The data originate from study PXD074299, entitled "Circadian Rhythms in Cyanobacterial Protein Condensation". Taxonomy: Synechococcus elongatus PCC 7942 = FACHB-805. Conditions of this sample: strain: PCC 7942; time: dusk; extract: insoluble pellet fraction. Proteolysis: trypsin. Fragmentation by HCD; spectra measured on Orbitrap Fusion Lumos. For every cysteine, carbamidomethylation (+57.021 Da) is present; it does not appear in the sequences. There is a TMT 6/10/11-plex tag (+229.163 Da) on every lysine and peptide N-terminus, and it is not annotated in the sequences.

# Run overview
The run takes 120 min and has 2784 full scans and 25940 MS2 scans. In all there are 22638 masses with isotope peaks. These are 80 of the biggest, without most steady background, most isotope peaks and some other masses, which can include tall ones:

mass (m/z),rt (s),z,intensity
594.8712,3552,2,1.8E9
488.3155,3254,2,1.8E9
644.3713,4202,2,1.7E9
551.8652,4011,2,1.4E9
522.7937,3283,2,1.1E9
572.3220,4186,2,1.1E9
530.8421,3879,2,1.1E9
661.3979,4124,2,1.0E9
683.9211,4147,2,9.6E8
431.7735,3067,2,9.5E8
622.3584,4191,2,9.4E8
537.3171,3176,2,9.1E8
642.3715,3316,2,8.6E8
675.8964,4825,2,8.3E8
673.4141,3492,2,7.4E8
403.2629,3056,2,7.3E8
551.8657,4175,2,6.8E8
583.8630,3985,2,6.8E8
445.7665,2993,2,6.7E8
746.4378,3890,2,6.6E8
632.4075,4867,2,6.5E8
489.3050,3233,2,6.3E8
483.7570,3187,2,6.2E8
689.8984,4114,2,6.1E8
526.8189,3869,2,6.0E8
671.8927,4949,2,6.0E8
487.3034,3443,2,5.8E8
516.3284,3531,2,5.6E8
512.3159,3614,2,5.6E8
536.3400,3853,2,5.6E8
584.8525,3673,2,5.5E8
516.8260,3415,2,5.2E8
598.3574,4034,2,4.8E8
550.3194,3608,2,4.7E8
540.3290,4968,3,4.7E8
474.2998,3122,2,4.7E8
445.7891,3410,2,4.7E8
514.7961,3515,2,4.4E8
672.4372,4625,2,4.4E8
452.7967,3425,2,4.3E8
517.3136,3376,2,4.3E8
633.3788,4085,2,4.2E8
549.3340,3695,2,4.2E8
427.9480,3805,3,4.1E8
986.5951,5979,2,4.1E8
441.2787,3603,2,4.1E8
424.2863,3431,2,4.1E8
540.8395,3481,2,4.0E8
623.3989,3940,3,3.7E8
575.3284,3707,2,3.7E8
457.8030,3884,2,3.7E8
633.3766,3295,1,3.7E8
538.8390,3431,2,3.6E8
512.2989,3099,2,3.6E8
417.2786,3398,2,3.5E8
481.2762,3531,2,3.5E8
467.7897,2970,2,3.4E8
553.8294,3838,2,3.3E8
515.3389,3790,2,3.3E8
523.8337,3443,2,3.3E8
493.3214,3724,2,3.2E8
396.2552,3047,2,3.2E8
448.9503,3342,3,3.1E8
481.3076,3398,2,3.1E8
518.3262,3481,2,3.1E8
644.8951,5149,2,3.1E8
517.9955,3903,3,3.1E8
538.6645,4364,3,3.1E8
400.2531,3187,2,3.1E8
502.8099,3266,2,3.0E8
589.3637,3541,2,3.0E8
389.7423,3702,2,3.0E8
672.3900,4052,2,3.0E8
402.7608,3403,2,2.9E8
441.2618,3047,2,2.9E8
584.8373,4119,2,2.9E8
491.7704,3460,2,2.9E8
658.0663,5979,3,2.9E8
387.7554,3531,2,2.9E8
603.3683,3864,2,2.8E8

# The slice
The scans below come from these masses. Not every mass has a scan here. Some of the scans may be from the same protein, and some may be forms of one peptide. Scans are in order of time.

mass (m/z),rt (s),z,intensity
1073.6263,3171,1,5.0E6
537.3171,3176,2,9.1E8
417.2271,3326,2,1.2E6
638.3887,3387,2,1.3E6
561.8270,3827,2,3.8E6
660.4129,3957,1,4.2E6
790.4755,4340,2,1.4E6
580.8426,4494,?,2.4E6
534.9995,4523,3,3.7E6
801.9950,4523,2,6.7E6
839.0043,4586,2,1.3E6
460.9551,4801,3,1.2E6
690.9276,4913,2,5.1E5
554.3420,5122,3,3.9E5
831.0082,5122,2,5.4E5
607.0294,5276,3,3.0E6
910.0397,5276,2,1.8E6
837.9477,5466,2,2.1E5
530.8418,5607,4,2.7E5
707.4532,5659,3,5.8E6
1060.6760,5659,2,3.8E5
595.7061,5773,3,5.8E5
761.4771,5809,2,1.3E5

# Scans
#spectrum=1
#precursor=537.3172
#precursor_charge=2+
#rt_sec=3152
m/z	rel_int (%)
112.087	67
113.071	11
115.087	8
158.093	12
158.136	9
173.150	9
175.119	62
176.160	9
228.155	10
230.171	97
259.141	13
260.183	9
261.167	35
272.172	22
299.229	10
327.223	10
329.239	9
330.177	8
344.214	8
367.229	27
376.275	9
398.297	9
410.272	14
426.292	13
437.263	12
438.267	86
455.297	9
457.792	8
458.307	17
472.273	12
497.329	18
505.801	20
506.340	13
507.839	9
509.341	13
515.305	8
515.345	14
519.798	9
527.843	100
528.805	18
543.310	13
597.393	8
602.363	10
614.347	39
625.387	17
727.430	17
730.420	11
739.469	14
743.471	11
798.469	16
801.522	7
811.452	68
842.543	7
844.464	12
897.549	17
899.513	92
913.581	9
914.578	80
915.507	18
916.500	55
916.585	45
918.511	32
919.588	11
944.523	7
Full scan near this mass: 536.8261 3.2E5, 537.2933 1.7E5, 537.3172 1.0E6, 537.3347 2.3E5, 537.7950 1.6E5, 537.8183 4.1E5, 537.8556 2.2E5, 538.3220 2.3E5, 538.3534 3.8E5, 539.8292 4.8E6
Proposed peptide: NQAAIATR
P(correct): 99%
Ion assignments:
  230.171 whole tag
  899.513 b7
  112.087 imm. R-NH3
  175.119 y1
  614.347 b4
  528.805 parent-NH3(2+)
  727.430 b5
  798.469 b6
  543.310 b3
  259.141 y2-NH3
  472.273 b2
  158.093 y1-NH3
  730.420 y7
  602.363 y6
  330.177 y3-NH3
  344.214 b1

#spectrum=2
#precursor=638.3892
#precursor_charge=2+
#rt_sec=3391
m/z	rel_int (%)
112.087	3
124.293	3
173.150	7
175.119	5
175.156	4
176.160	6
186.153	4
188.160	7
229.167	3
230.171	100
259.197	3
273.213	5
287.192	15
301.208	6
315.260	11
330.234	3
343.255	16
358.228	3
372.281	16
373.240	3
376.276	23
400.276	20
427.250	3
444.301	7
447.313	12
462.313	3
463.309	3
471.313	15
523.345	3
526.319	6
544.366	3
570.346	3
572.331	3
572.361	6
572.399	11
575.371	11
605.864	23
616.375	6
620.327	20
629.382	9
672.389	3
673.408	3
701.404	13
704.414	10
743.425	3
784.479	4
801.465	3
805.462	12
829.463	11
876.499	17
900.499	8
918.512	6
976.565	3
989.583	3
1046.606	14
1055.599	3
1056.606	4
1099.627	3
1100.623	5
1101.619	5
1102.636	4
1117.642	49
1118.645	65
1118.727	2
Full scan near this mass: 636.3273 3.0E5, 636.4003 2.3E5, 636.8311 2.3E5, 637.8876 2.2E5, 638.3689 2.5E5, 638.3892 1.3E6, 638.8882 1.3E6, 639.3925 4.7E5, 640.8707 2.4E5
Proposed peptide: GIATEQAK
P(correct): 99%
Ion assignments:
  230.171 whole tag
  376.276 y1
  400.276 b2
  876.499 y6
  372.281 a2
  287.192 b1
  471.313 b3
  701.404 b5
  447.313 y2
  805.462 y5
  575.371 y3
  829.463 b6
  704.414 y4
  629.382 parent-H2O(2+)
  900.499 b7
  572.361 b4
  673.408 a5
  259.197 a1
  989.583 y7
  544.366 a4
  801.465 a6

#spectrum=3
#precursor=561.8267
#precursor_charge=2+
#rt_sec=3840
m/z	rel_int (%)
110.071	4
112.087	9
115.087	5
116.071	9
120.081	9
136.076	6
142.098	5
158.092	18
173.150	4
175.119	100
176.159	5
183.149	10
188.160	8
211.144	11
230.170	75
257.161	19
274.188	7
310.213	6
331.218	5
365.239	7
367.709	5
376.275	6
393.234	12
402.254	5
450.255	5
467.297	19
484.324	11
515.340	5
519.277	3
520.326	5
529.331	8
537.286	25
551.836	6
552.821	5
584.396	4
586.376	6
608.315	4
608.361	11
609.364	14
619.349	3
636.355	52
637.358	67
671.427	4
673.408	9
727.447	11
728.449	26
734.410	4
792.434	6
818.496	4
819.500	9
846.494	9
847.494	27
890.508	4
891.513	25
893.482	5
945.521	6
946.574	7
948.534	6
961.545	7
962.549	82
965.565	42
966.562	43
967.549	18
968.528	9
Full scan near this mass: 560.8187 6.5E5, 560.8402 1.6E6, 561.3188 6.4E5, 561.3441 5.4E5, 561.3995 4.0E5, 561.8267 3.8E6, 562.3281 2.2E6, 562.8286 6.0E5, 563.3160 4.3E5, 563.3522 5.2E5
Proposed peptide: TAIASFAGR
P(correct): 99%
Ion assignments:
  175.119 y1
  230.170 whole tag
  891.513 b7
  158.092 y1-NH3
  112.087 imm. R-NH3
  120.081 imm. F
  673.408 b5
  948.534 b8
  792.434 y8
  586.376 b4
  515.340 b3
  402.254 b2
  552.821 parent-H2O(2+)
  331.218 b1
  608.315 y6
Looks chimeric with: YGSVPIVR, charge 2, m/z 560.34; its peaks: y2 274.188, b2 450.255, y4 484.324, b3 537.286, b4 636.355, y7 727.447, b6 846.494

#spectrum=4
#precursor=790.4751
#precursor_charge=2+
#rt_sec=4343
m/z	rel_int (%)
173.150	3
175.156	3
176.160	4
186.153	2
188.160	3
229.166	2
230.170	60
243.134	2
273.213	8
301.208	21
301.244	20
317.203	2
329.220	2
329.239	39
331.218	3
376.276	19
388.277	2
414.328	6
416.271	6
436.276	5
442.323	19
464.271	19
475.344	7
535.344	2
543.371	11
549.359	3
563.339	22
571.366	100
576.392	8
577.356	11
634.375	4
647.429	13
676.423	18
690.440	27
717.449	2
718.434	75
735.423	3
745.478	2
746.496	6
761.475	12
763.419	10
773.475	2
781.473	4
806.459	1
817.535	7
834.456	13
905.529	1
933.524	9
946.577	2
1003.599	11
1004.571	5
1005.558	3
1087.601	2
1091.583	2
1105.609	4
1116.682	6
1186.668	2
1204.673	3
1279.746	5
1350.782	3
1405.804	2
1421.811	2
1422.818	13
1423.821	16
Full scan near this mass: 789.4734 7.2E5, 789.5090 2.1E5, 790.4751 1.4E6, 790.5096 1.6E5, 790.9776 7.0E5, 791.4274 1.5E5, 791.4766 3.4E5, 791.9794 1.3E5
Proposed peptide: AYLGEAVATVK
P(correct): 99%
Ion assignments:
  230.170 whole tag
  301.208 b1
  376.276 y1
  464.271 b2
  647.429 y4
  834.456 b6
  1003.599 y8
  577.356 b3
  763.419 b5
  933.524 b7
  576.392 y3
  273.213 a1
  475.344 y2
  817.535 y6
  746.496 y5
  1116.682 y9
  1004.571 b8
  436.276 a2
  1279.746 y10
  634.375 b4
  1105.609 b9
  781.473 parent-H2O(2+)
  735.423 a5
  549.359 a3
  1005.558 b8 13C
  1204.673 b10
  946.577 y7
  1087.601 b9-H2O
  1186.668 b10-H2O
  905.529 a7
  806.459 a6

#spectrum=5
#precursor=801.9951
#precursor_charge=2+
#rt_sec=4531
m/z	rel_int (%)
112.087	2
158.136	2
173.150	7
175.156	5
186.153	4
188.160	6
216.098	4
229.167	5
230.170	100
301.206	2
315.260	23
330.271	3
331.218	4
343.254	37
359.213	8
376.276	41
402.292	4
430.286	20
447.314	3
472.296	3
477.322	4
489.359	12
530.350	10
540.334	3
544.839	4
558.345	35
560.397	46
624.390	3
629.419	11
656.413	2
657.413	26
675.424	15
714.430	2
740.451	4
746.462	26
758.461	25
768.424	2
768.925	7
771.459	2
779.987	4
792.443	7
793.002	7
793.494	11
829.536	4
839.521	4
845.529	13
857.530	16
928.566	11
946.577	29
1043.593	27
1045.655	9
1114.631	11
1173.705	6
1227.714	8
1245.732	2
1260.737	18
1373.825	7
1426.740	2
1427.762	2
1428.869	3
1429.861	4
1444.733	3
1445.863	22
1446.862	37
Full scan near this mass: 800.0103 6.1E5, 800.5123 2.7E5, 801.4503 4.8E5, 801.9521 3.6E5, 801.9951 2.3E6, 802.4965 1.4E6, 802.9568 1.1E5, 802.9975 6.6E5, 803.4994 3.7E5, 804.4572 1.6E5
Proposed peptide: LSQVTVADALK
P(correct): 99%
Ion assignments:
  230.170 whole tag
  560.397 y3
  376.276 y1
  343.254 b1
  558.345 b3
  946.577 y7
  1043.593 b8
  746.462 y5
  657.413 b4
  758.461 b5
  315.260 a1
  430.286 b2
  1260.737 y10
  857.530 b6
  675.424 y4
  845.529 y6
  489.359 y2
  1114.631 b9
  629.419 a4
  928.566 b7
  530.350 a3
  1045.655 y8
  1227.714 b10
  1173.705 y9
  839.521 b6-H2O
  402.292 a2
  829.536 a6
  216.098 int. SQ
  740.451 b5-H2O
  540.334 b3-H2O

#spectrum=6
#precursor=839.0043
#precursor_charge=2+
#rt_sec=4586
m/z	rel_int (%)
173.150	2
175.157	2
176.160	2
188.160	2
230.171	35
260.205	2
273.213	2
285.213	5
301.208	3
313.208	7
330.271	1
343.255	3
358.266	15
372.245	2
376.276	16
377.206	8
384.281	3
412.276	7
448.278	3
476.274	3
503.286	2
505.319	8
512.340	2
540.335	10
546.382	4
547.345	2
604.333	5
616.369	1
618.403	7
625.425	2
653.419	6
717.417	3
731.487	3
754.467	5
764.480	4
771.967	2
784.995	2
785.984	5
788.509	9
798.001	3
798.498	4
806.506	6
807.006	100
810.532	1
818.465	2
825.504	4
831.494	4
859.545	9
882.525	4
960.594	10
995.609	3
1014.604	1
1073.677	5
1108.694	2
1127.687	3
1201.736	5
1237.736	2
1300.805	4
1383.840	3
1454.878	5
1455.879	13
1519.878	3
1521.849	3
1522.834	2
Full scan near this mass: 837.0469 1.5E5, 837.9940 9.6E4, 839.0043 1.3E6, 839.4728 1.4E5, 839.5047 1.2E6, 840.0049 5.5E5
Proposed peptide: M[Oxidation]VQLTAGLLEK
P(correct): 99%
Ion assignments:
  807.006 parent-CH4SO(2+)
  230.171 whole tag
  376.276 y1
  358.266 y1-H2O
  540.335 b3-CH4SO
  960.594 y7
  788.509 y5
  859.545 y6
  377.206 b1
  505.319 y2
  412.276 b2-CH4SO
  618.403 y3
  653.419 b4-CH4SO
  1073.677 y8
  1201.736 y9
  754.467 b5-CH4SO
  604.333 b3
  1300.805 y10
  882.525 b7-CH4SO
  825.504 b6-CH4SO
  448.278 a2
  995.609 b8-CH4SO
  476.274 b2
  731.487 y4
  717.417 b4
  1108.694 b9-CH4SO
  1237.736 b10-CH4SO
  818.465 b5

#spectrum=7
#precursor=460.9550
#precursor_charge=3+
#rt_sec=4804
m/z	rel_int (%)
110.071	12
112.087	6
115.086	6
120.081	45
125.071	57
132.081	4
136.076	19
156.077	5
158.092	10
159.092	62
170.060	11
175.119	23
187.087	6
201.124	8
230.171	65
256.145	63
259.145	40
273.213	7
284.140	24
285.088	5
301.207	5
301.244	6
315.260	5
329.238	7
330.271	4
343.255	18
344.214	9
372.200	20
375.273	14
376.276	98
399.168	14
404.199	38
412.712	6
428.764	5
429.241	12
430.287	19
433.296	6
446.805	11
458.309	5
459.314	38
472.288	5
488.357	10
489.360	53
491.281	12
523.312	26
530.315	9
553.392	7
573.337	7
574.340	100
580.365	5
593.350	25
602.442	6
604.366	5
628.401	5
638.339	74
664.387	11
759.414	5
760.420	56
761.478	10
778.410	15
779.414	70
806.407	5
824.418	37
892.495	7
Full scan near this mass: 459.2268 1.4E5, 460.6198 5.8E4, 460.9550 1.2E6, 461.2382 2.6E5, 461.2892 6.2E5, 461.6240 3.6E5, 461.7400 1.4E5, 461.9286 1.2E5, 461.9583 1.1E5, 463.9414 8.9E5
Proposed peptide: ISYADLLK
P(correct): 99%
Ion assignments:
  376.276 y1
  779.414 b5
  230.171 whole tag
  489.360 y2
  593.350 b3
  430.287 b2
  136.076 imm. Y
  343.255 b1
  664.387 b4
  892.495 b6
  602.442 y3
  315.260 a1

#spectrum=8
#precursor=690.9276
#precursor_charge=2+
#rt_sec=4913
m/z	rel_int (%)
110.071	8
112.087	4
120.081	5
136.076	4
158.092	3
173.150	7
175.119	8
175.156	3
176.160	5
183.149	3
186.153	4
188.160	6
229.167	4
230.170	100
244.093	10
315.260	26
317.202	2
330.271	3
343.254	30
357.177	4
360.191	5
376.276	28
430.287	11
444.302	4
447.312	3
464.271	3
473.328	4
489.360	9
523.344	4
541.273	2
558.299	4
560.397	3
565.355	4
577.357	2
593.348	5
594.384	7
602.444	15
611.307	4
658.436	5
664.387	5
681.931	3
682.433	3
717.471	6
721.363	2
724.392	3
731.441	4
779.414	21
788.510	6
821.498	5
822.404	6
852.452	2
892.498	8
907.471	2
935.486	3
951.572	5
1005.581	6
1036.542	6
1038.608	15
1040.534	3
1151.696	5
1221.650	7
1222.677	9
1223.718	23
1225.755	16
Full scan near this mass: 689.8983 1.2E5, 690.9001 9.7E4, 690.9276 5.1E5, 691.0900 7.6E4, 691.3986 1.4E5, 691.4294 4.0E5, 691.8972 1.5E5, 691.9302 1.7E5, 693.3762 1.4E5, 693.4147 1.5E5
The same neutral mass as scan 7, at another charge, but 2 min later. Shared peaks include scan 7's b2, b3, b4, b5, b6, y1, y2 and y3.
Proposed peptide: ISYADLLK
P(correct): 99%
Ion assignments:
  230.170 whole tag
  343.254 b1
  376.276 y1
  315.260 a1
  779.414 b5
  1038.608 y7
  602.444 y3
  430.287 b2
  489.360 y2
  892.498 b6
  1005.581 b7
  788.510 y5
  717.471 y4
  593.348 b3
  951.572 y6
  664.387 b4
  136.076 imm. Y
  565.355 a3

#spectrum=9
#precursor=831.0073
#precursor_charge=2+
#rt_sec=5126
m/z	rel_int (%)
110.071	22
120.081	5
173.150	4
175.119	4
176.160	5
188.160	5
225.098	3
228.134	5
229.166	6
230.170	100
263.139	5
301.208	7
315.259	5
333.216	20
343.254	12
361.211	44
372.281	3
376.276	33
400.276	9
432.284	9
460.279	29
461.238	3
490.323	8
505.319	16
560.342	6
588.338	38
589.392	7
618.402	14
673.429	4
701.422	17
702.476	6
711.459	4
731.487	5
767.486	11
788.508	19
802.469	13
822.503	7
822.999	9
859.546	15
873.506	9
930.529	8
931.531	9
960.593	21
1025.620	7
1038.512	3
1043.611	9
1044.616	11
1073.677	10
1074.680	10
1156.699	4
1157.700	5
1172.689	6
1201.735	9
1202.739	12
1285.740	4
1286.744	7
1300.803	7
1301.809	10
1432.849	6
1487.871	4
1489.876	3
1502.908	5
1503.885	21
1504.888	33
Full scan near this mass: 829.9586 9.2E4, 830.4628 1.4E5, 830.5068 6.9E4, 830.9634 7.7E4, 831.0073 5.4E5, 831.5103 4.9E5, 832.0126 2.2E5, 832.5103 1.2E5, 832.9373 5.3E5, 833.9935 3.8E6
Relative to scan 6, the neutral mass is about 15.99 Da lighter. Shared peaks include that scan's y3, y4, y5, y6, y7, y8, y9 and y10. Shifted by that mass: scan 6's b1 to 361.211, b2 to 460.279, b3 to 588.338, b4 to 701.422, b5 to 802.469.
Proposed peptide: MVQLTAGLLEK
P(correct): 99%
Ion assignments:
  230.170 whole tag
  361.211 b1
  588.338 b3
  376.276 y1
  460.279 b2
  960.593 y7
  333.216 a1
  788.508 y5
  701.422 b4
  505.319 y2
  859.546 y6
  618.402 y3
  802.469 b5
  1202.739 y9 13C
  1044.616 b8 13C
  1073.677 y8
  1074.680 y8 13C
  1301.809 y10 13C
  873.506 b6
  1201.735 y9
  931.531 b7 13C
  432.284 a2
  1043.611 b8
  930.529 b7
  1300.803 y10
  560.342 a3
  731.487 y4
  1157.700 b9 13C
  228.134 int. VQ
  1156.699 b9
  1285.740 b10
  673.429 a4

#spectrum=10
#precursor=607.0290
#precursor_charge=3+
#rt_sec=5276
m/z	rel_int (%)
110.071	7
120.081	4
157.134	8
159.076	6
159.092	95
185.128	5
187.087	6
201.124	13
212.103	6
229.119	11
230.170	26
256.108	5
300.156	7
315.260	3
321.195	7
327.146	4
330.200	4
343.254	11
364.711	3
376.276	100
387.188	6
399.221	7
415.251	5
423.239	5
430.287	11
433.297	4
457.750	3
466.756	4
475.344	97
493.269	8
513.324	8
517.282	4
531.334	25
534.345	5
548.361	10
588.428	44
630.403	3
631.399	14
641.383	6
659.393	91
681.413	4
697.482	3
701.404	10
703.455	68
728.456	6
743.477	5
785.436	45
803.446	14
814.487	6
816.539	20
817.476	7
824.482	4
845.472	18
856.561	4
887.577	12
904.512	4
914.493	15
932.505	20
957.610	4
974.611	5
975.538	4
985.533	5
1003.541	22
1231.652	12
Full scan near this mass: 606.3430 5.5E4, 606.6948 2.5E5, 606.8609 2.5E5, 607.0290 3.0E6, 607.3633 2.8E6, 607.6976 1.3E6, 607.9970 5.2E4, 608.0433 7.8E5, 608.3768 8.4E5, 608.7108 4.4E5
Proposed peptide: LSTQWSALDLVK
P(correct): 99%
Ion assignments:
  376.276 y1
  475.344 y2
  159.092 imm. W
  659.393 b4
  703.455 y4
  588.428 y3
  230.170 whole tag
  531.334 b3
  1003.541 b7
  816.539 y5
  932.505 b6
  845.472 b5
  914.493 b6-H2O
  631.399 a4
  201.124 int. LD-CO
  887.577 y6
  1231.652 b9
  229.119 int. LD
  430.287 b2
  343.254 b1
  157.134 int. AL-CO
  513.324 b3-H2O
  300.156 int. ALD
  817.476 a5
  641.383 b4-H2O
  387.188 int. SALD
  159.076 int. SA
  985.533 b7-H2O
  974.611 y7
  185.128 int. AL
  975.538 a7
  904.512 a6
  315.260 a1

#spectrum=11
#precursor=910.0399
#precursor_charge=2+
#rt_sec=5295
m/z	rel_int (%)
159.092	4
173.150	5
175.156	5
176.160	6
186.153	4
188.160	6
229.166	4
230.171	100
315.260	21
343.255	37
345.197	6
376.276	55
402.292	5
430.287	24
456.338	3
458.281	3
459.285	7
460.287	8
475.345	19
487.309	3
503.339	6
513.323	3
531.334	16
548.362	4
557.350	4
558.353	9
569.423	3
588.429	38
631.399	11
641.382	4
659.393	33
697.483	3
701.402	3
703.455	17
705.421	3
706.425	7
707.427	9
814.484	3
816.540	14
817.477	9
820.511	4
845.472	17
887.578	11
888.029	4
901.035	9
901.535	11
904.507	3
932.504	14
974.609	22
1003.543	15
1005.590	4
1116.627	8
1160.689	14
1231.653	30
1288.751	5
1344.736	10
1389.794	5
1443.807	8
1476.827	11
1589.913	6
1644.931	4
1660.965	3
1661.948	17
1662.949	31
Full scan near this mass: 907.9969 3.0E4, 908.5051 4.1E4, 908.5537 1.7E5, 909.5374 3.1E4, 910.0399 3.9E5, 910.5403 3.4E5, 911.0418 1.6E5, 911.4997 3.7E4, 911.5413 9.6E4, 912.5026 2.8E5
Same neutral mass as scan 10, in a different charge state and at about the same time. Shared peaks include that scan's b9, y1, y2, y3, y4, y5, y6 and y7.
Proposed peptide: LSTQWSALDLVK
P(correct): 99%
Ion assignments:
  230.171 whole tag
  376.276 y1
  588.429 y3
  343.255 b1
  659.393 b4
  1231.653 b9
  430.287 b2
  974.609 y7
  315.260 a1
  475.345 y2
  845.472 b5
  703.455 y4
  531.334 b3
  1003.543 b7
  932.504 b6
  1160.689 y8
  816.540 y5
  887.578 y6
  631.399 a4
  901.535 parent-NH3(2+)
  1476.827 y11
  1344.736 b10
  817.477 a5
  901.035 parent-H2O(2+)
  1116.627 b8
  1443.807 b11
  503.339 a3
  402.292 a2
  1288.751 y9
  1389.794 y10
  641.382 b4-H2O
  159.092 imm. W
  513.323 b3-H2O
  904.507 a6

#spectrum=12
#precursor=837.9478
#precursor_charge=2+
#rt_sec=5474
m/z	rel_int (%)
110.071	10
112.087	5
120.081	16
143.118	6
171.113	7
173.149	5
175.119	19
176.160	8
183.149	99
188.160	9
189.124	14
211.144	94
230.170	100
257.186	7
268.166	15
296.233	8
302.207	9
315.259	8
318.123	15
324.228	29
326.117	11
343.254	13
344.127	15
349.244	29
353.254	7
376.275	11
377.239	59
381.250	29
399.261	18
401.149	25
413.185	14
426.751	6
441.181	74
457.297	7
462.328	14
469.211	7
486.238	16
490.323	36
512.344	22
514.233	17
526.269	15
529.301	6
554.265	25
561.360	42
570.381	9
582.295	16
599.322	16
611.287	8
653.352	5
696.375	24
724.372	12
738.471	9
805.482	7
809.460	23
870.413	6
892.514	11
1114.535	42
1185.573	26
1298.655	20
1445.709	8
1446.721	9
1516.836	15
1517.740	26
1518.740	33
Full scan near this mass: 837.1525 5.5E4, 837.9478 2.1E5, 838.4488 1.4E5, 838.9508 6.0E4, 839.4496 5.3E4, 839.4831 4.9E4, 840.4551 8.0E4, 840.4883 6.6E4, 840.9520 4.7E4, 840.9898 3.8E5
Proposed peptide: FIAPFSFSTLCR
P(correct): 99%
Ion assignments:
  230.170 whole tag
  377.239 b1
  561.360 b3
  1114.535 y9
  490.323 b2
  349.244 a1
  1185.573 y10
  1298.655 y11
  175.119 y1
  120.081 imm. F
  318.123 y2-NH3
  462.328 a2
  892.514 b6
  469.211 int. FSFS
  805.482 b5
  870.413 y7
  112.087 imm. R-NH3

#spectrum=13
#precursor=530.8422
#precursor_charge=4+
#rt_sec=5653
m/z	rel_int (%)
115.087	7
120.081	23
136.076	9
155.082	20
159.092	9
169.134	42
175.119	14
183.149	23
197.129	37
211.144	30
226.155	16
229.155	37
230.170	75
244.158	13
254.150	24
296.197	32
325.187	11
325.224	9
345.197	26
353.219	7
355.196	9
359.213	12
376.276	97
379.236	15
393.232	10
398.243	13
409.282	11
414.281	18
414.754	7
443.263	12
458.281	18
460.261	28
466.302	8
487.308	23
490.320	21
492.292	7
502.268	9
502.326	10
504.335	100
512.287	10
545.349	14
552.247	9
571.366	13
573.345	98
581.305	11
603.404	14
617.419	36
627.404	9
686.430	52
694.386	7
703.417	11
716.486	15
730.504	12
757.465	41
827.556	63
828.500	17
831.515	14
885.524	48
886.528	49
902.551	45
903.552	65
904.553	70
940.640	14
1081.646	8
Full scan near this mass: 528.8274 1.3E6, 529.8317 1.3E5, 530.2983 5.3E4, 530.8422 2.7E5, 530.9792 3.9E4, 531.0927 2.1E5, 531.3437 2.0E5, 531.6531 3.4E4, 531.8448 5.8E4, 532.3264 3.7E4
Proposed peptide: ETLIAAGPVVLPLLQK
P(correct): 99%
Ion assignments:
  504.335 y2
  573.345 b3
  376.276 y1
  230.170 whole tag
  827.556 y5
  686.430 b4
  886.528 b7 13C
  885.524 b7
  169.134 int. PV-CO
  757.465 b5
  197.129 int. PV
  617.419 y3
  296.197 int. PVV
  211.144 int. LP
  460.261 b2
  254.150 int. GPV
  487.308 y2-NH3
  183.149 int. LP-CO
  155.082 int. GP
  414.281 y5(2+)
  828.500 b6
  545.349 a3
  940.640 y6
  244.158 y2-NH3(2+)
  730.504 y4
  359.213 b1
  409.282 int. PVVL
  325.187 int. AGPV
  1081.646 b9
  353.219 int. GPVV

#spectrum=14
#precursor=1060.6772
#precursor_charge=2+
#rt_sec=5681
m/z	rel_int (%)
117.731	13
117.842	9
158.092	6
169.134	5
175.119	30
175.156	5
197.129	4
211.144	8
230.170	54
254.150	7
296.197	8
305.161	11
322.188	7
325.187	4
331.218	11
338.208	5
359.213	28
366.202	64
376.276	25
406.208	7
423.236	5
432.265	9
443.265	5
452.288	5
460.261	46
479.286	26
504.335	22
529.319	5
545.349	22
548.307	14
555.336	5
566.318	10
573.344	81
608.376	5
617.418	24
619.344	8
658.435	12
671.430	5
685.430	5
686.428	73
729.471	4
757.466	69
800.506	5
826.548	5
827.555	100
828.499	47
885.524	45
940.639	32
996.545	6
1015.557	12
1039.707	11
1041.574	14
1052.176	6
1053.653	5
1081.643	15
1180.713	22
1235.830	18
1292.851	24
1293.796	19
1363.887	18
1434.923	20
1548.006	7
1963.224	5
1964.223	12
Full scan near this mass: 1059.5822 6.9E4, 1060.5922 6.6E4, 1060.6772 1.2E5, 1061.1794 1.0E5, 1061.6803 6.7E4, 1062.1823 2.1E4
The same neutral mass as scan 13, in a different charge state and at about the same time. The peaks in common include scan 13's b6, b7, b9, y1, y2, y3, y5 and y6.
Proposed peptide: ETLIAAGPVVLPLLQK
P(correct): 99%
Ion assignments:
  827.555 y5
  573.344 b3
  686.428 b4
  757.466 b5
  230.170 whole tag
  828.499 b6
  460.261 b2
  885.524 b7
  940.639 y6
  359.213 b1
  376.276 y1
  1292.851 y10
  617.418 y3
  545.349 a3
  504.335 y2
  1180.713 b10
  1434.923 y12
  1293.796 b11
  1235.830 y9
  1363.887 y11
  1081.643 b9
  658.435 a4
  1039.707 y7
  331.218 a1
  432.265 a2
  211.144 int. LP
  296.197 int. PVV
  1548.006 y13
  254.150 int. GPV
  169.134 int. PV-CO
  1053.653 a9
  555.336 b3-H2O
  800.506 a6
  452.288 int. PLLQ
  325.187 int. AGPV
  729.471 a5
  197.129 int. PV

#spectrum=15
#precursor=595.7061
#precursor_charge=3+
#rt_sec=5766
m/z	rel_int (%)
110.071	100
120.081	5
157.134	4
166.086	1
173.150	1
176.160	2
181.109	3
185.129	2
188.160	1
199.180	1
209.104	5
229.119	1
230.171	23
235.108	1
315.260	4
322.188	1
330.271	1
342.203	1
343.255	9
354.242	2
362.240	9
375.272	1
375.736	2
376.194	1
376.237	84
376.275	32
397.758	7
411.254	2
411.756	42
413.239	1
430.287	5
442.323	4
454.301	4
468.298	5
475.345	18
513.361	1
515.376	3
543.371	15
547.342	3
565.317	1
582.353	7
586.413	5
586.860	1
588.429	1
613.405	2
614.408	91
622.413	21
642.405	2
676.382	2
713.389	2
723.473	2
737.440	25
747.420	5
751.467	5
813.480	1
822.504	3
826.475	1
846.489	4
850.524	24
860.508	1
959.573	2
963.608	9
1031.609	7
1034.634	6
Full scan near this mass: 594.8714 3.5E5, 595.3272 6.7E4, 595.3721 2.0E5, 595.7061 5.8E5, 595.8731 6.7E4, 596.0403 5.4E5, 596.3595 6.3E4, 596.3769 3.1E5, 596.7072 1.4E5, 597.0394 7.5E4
Proposed peptide: LSLAHAILDFVK
P(correct): 99%
Ion assignments:
  110.071 imm. H
  614.408 b4
  376.237 b5(2+)
  411.756 b6(2+)
  376.275 y1
  737.440 y4
  850.524 y5
  230.171 whole tag
  622.413 y3
  475.345 y2
  543.371 b3
  343.255 b1
  963.608 y6
  582.353 b9(2+)
  120.081 imm. F
  430.287 b2
  751.467 b5
  586.413 a4
  468.298 b7(2+)
  209.104 int. AH
  157.134 int. LA-CO
  315.260 a1
  515.376 a3
  822.504 b6
  181.109 int. AH-CO
  185.129 int. LA
  723.473 a5
  413.239 int. AILD
  342.203 int. ILD
  229.119 int. LD
  322.188 int. LAH
Looks chimeric with: LVAEGNK, charge 2, m/z 594.87; its peaks: b2 442.323, b3 513.361, y3 547.342, b4 642.405, y4 676.382, y5 747.420, y6 846.489

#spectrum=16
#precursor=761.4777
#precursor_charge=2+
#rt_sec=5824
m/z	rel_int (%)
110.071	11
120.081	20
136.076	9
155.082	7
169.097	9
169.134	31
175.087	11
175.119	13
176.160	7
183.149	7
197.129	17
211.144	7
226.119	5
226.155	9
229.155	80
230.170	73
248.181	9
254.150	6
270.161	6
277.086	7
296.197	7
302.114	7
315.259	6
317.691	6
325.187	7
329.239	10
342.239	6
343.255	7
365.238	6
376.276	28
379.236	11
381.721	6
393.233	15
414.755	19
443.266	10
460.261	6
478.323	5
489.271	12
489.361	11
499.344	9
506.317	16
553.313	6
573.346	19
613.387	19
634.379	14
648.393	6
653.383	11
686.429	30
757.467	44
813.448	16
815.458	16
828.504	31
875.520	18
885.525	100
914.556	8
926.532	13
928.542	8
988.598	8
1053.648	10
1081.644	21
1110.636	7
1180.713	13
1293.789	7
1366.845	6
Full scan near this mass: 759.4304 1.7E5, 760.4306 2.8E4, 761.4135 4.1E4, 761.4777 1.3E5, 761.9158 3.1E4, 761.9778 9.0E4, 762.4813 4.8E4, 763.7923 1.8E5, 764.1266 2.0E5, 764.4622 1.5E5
Compared with scan 13, this peptide measures about 598.40 Da lighter. Recurring here: that scan's b2, b3, b4, b5, b6, b7 and b9. Moved by the same mass: that scan's y5 to 229.155 (y2 here), y6 to 342.239 (y3 here).
Proposed peptide: ETLIAAGPVVLPL
P(correct): 99%
Ion assignments:
  885.525 b7
  229.155 y2
  230.170 whole tag
  757.467 b5
  828.504 b6
  686.429 b4
  1081.644 b9
  573.346 b3
  1180.713 b10
  1053.648 a9
  296.197 int. PVV
  325.187 int. AGPV
  1293.789 b11
  211.144 y2-H2O
  342.239 y3
  254.150 int. GPV
  460.261 b2
  226.119 int. AGP

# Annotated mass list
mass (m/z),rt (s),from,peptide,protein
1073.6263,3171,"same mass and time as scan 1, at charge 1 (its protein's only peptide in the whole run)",NQAAIATR,cpmA (rests on one peptide)
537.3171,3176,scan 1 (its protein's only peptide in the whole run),NQAAIATR,cpmA (rests on one peptide)
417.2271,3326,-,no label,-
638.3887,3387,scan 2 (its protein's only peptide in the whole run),GIATEQAK,Ycf66-like protein (Q31LM4) (rests on one peptide)
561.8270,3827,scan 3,TAIASFAGR,coaBC
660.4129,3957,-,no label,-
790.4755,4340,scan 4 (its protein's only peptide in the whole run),AYLGEAVATVK,DUF6816 domain-containing protein (Q31PU0) (rests on one peptide)
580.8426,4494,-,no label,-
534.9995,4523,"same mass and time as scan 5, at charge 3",LSQVTVADALK,dxr
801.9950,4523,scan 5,LSQVTVADALK,dxr
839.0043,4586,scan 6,M[Oxidation]VQLTAGLLEK,PRC-barrel domain-containing protein (Q31LJ5)
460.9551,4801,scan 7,ISYADLLK,msrA
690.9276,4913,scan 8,ISYADLLK,msrA
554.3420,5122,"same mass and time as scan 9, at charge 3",MVQLTAGLLEK,PRC-barrel domain-containing protein (Q31LJ5)
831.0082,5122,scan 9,MVQLTAGLLEK,PRC-barrel domain-containing protein (Q31LJ5)
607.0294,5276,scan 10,LSTQWSALDLVK,dxr
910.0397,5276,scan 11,LSTQWSALDLVK,dxr
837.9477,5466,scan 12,FIAPFSFSTLCR,coaBC
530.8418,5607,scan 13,ETLIAAGPVVLPLLQK,dxr
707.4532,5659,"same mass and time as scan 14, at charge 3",ETLIAAGPVVLPLLQK,dxr
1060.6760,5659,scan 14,ETLIAAGPVVLPLLQK,dxr
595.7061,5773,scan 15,LSLAHAILDFVK,coaBC
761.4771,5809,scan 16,ETLIAAGPVVLPL,dxr

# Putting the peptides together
- Scans 3, 12 and 15: 3 peptides of Coenzyme A biosynthesis bifunctional protein CoaBC (coaBC, Q31RJ5). These scans cover residues 2-10, 50-61 and 395-406 of its 408 residues.
- Scans 5, 10, 11, 13, 14 and 16: 4 peptides of 1-deoxy-D-xylulose 5-phosphate reductoisomerase (dxr, Q31N26). These scans cover residues 126-141, 198-208 and 290-301 of its 402 residues.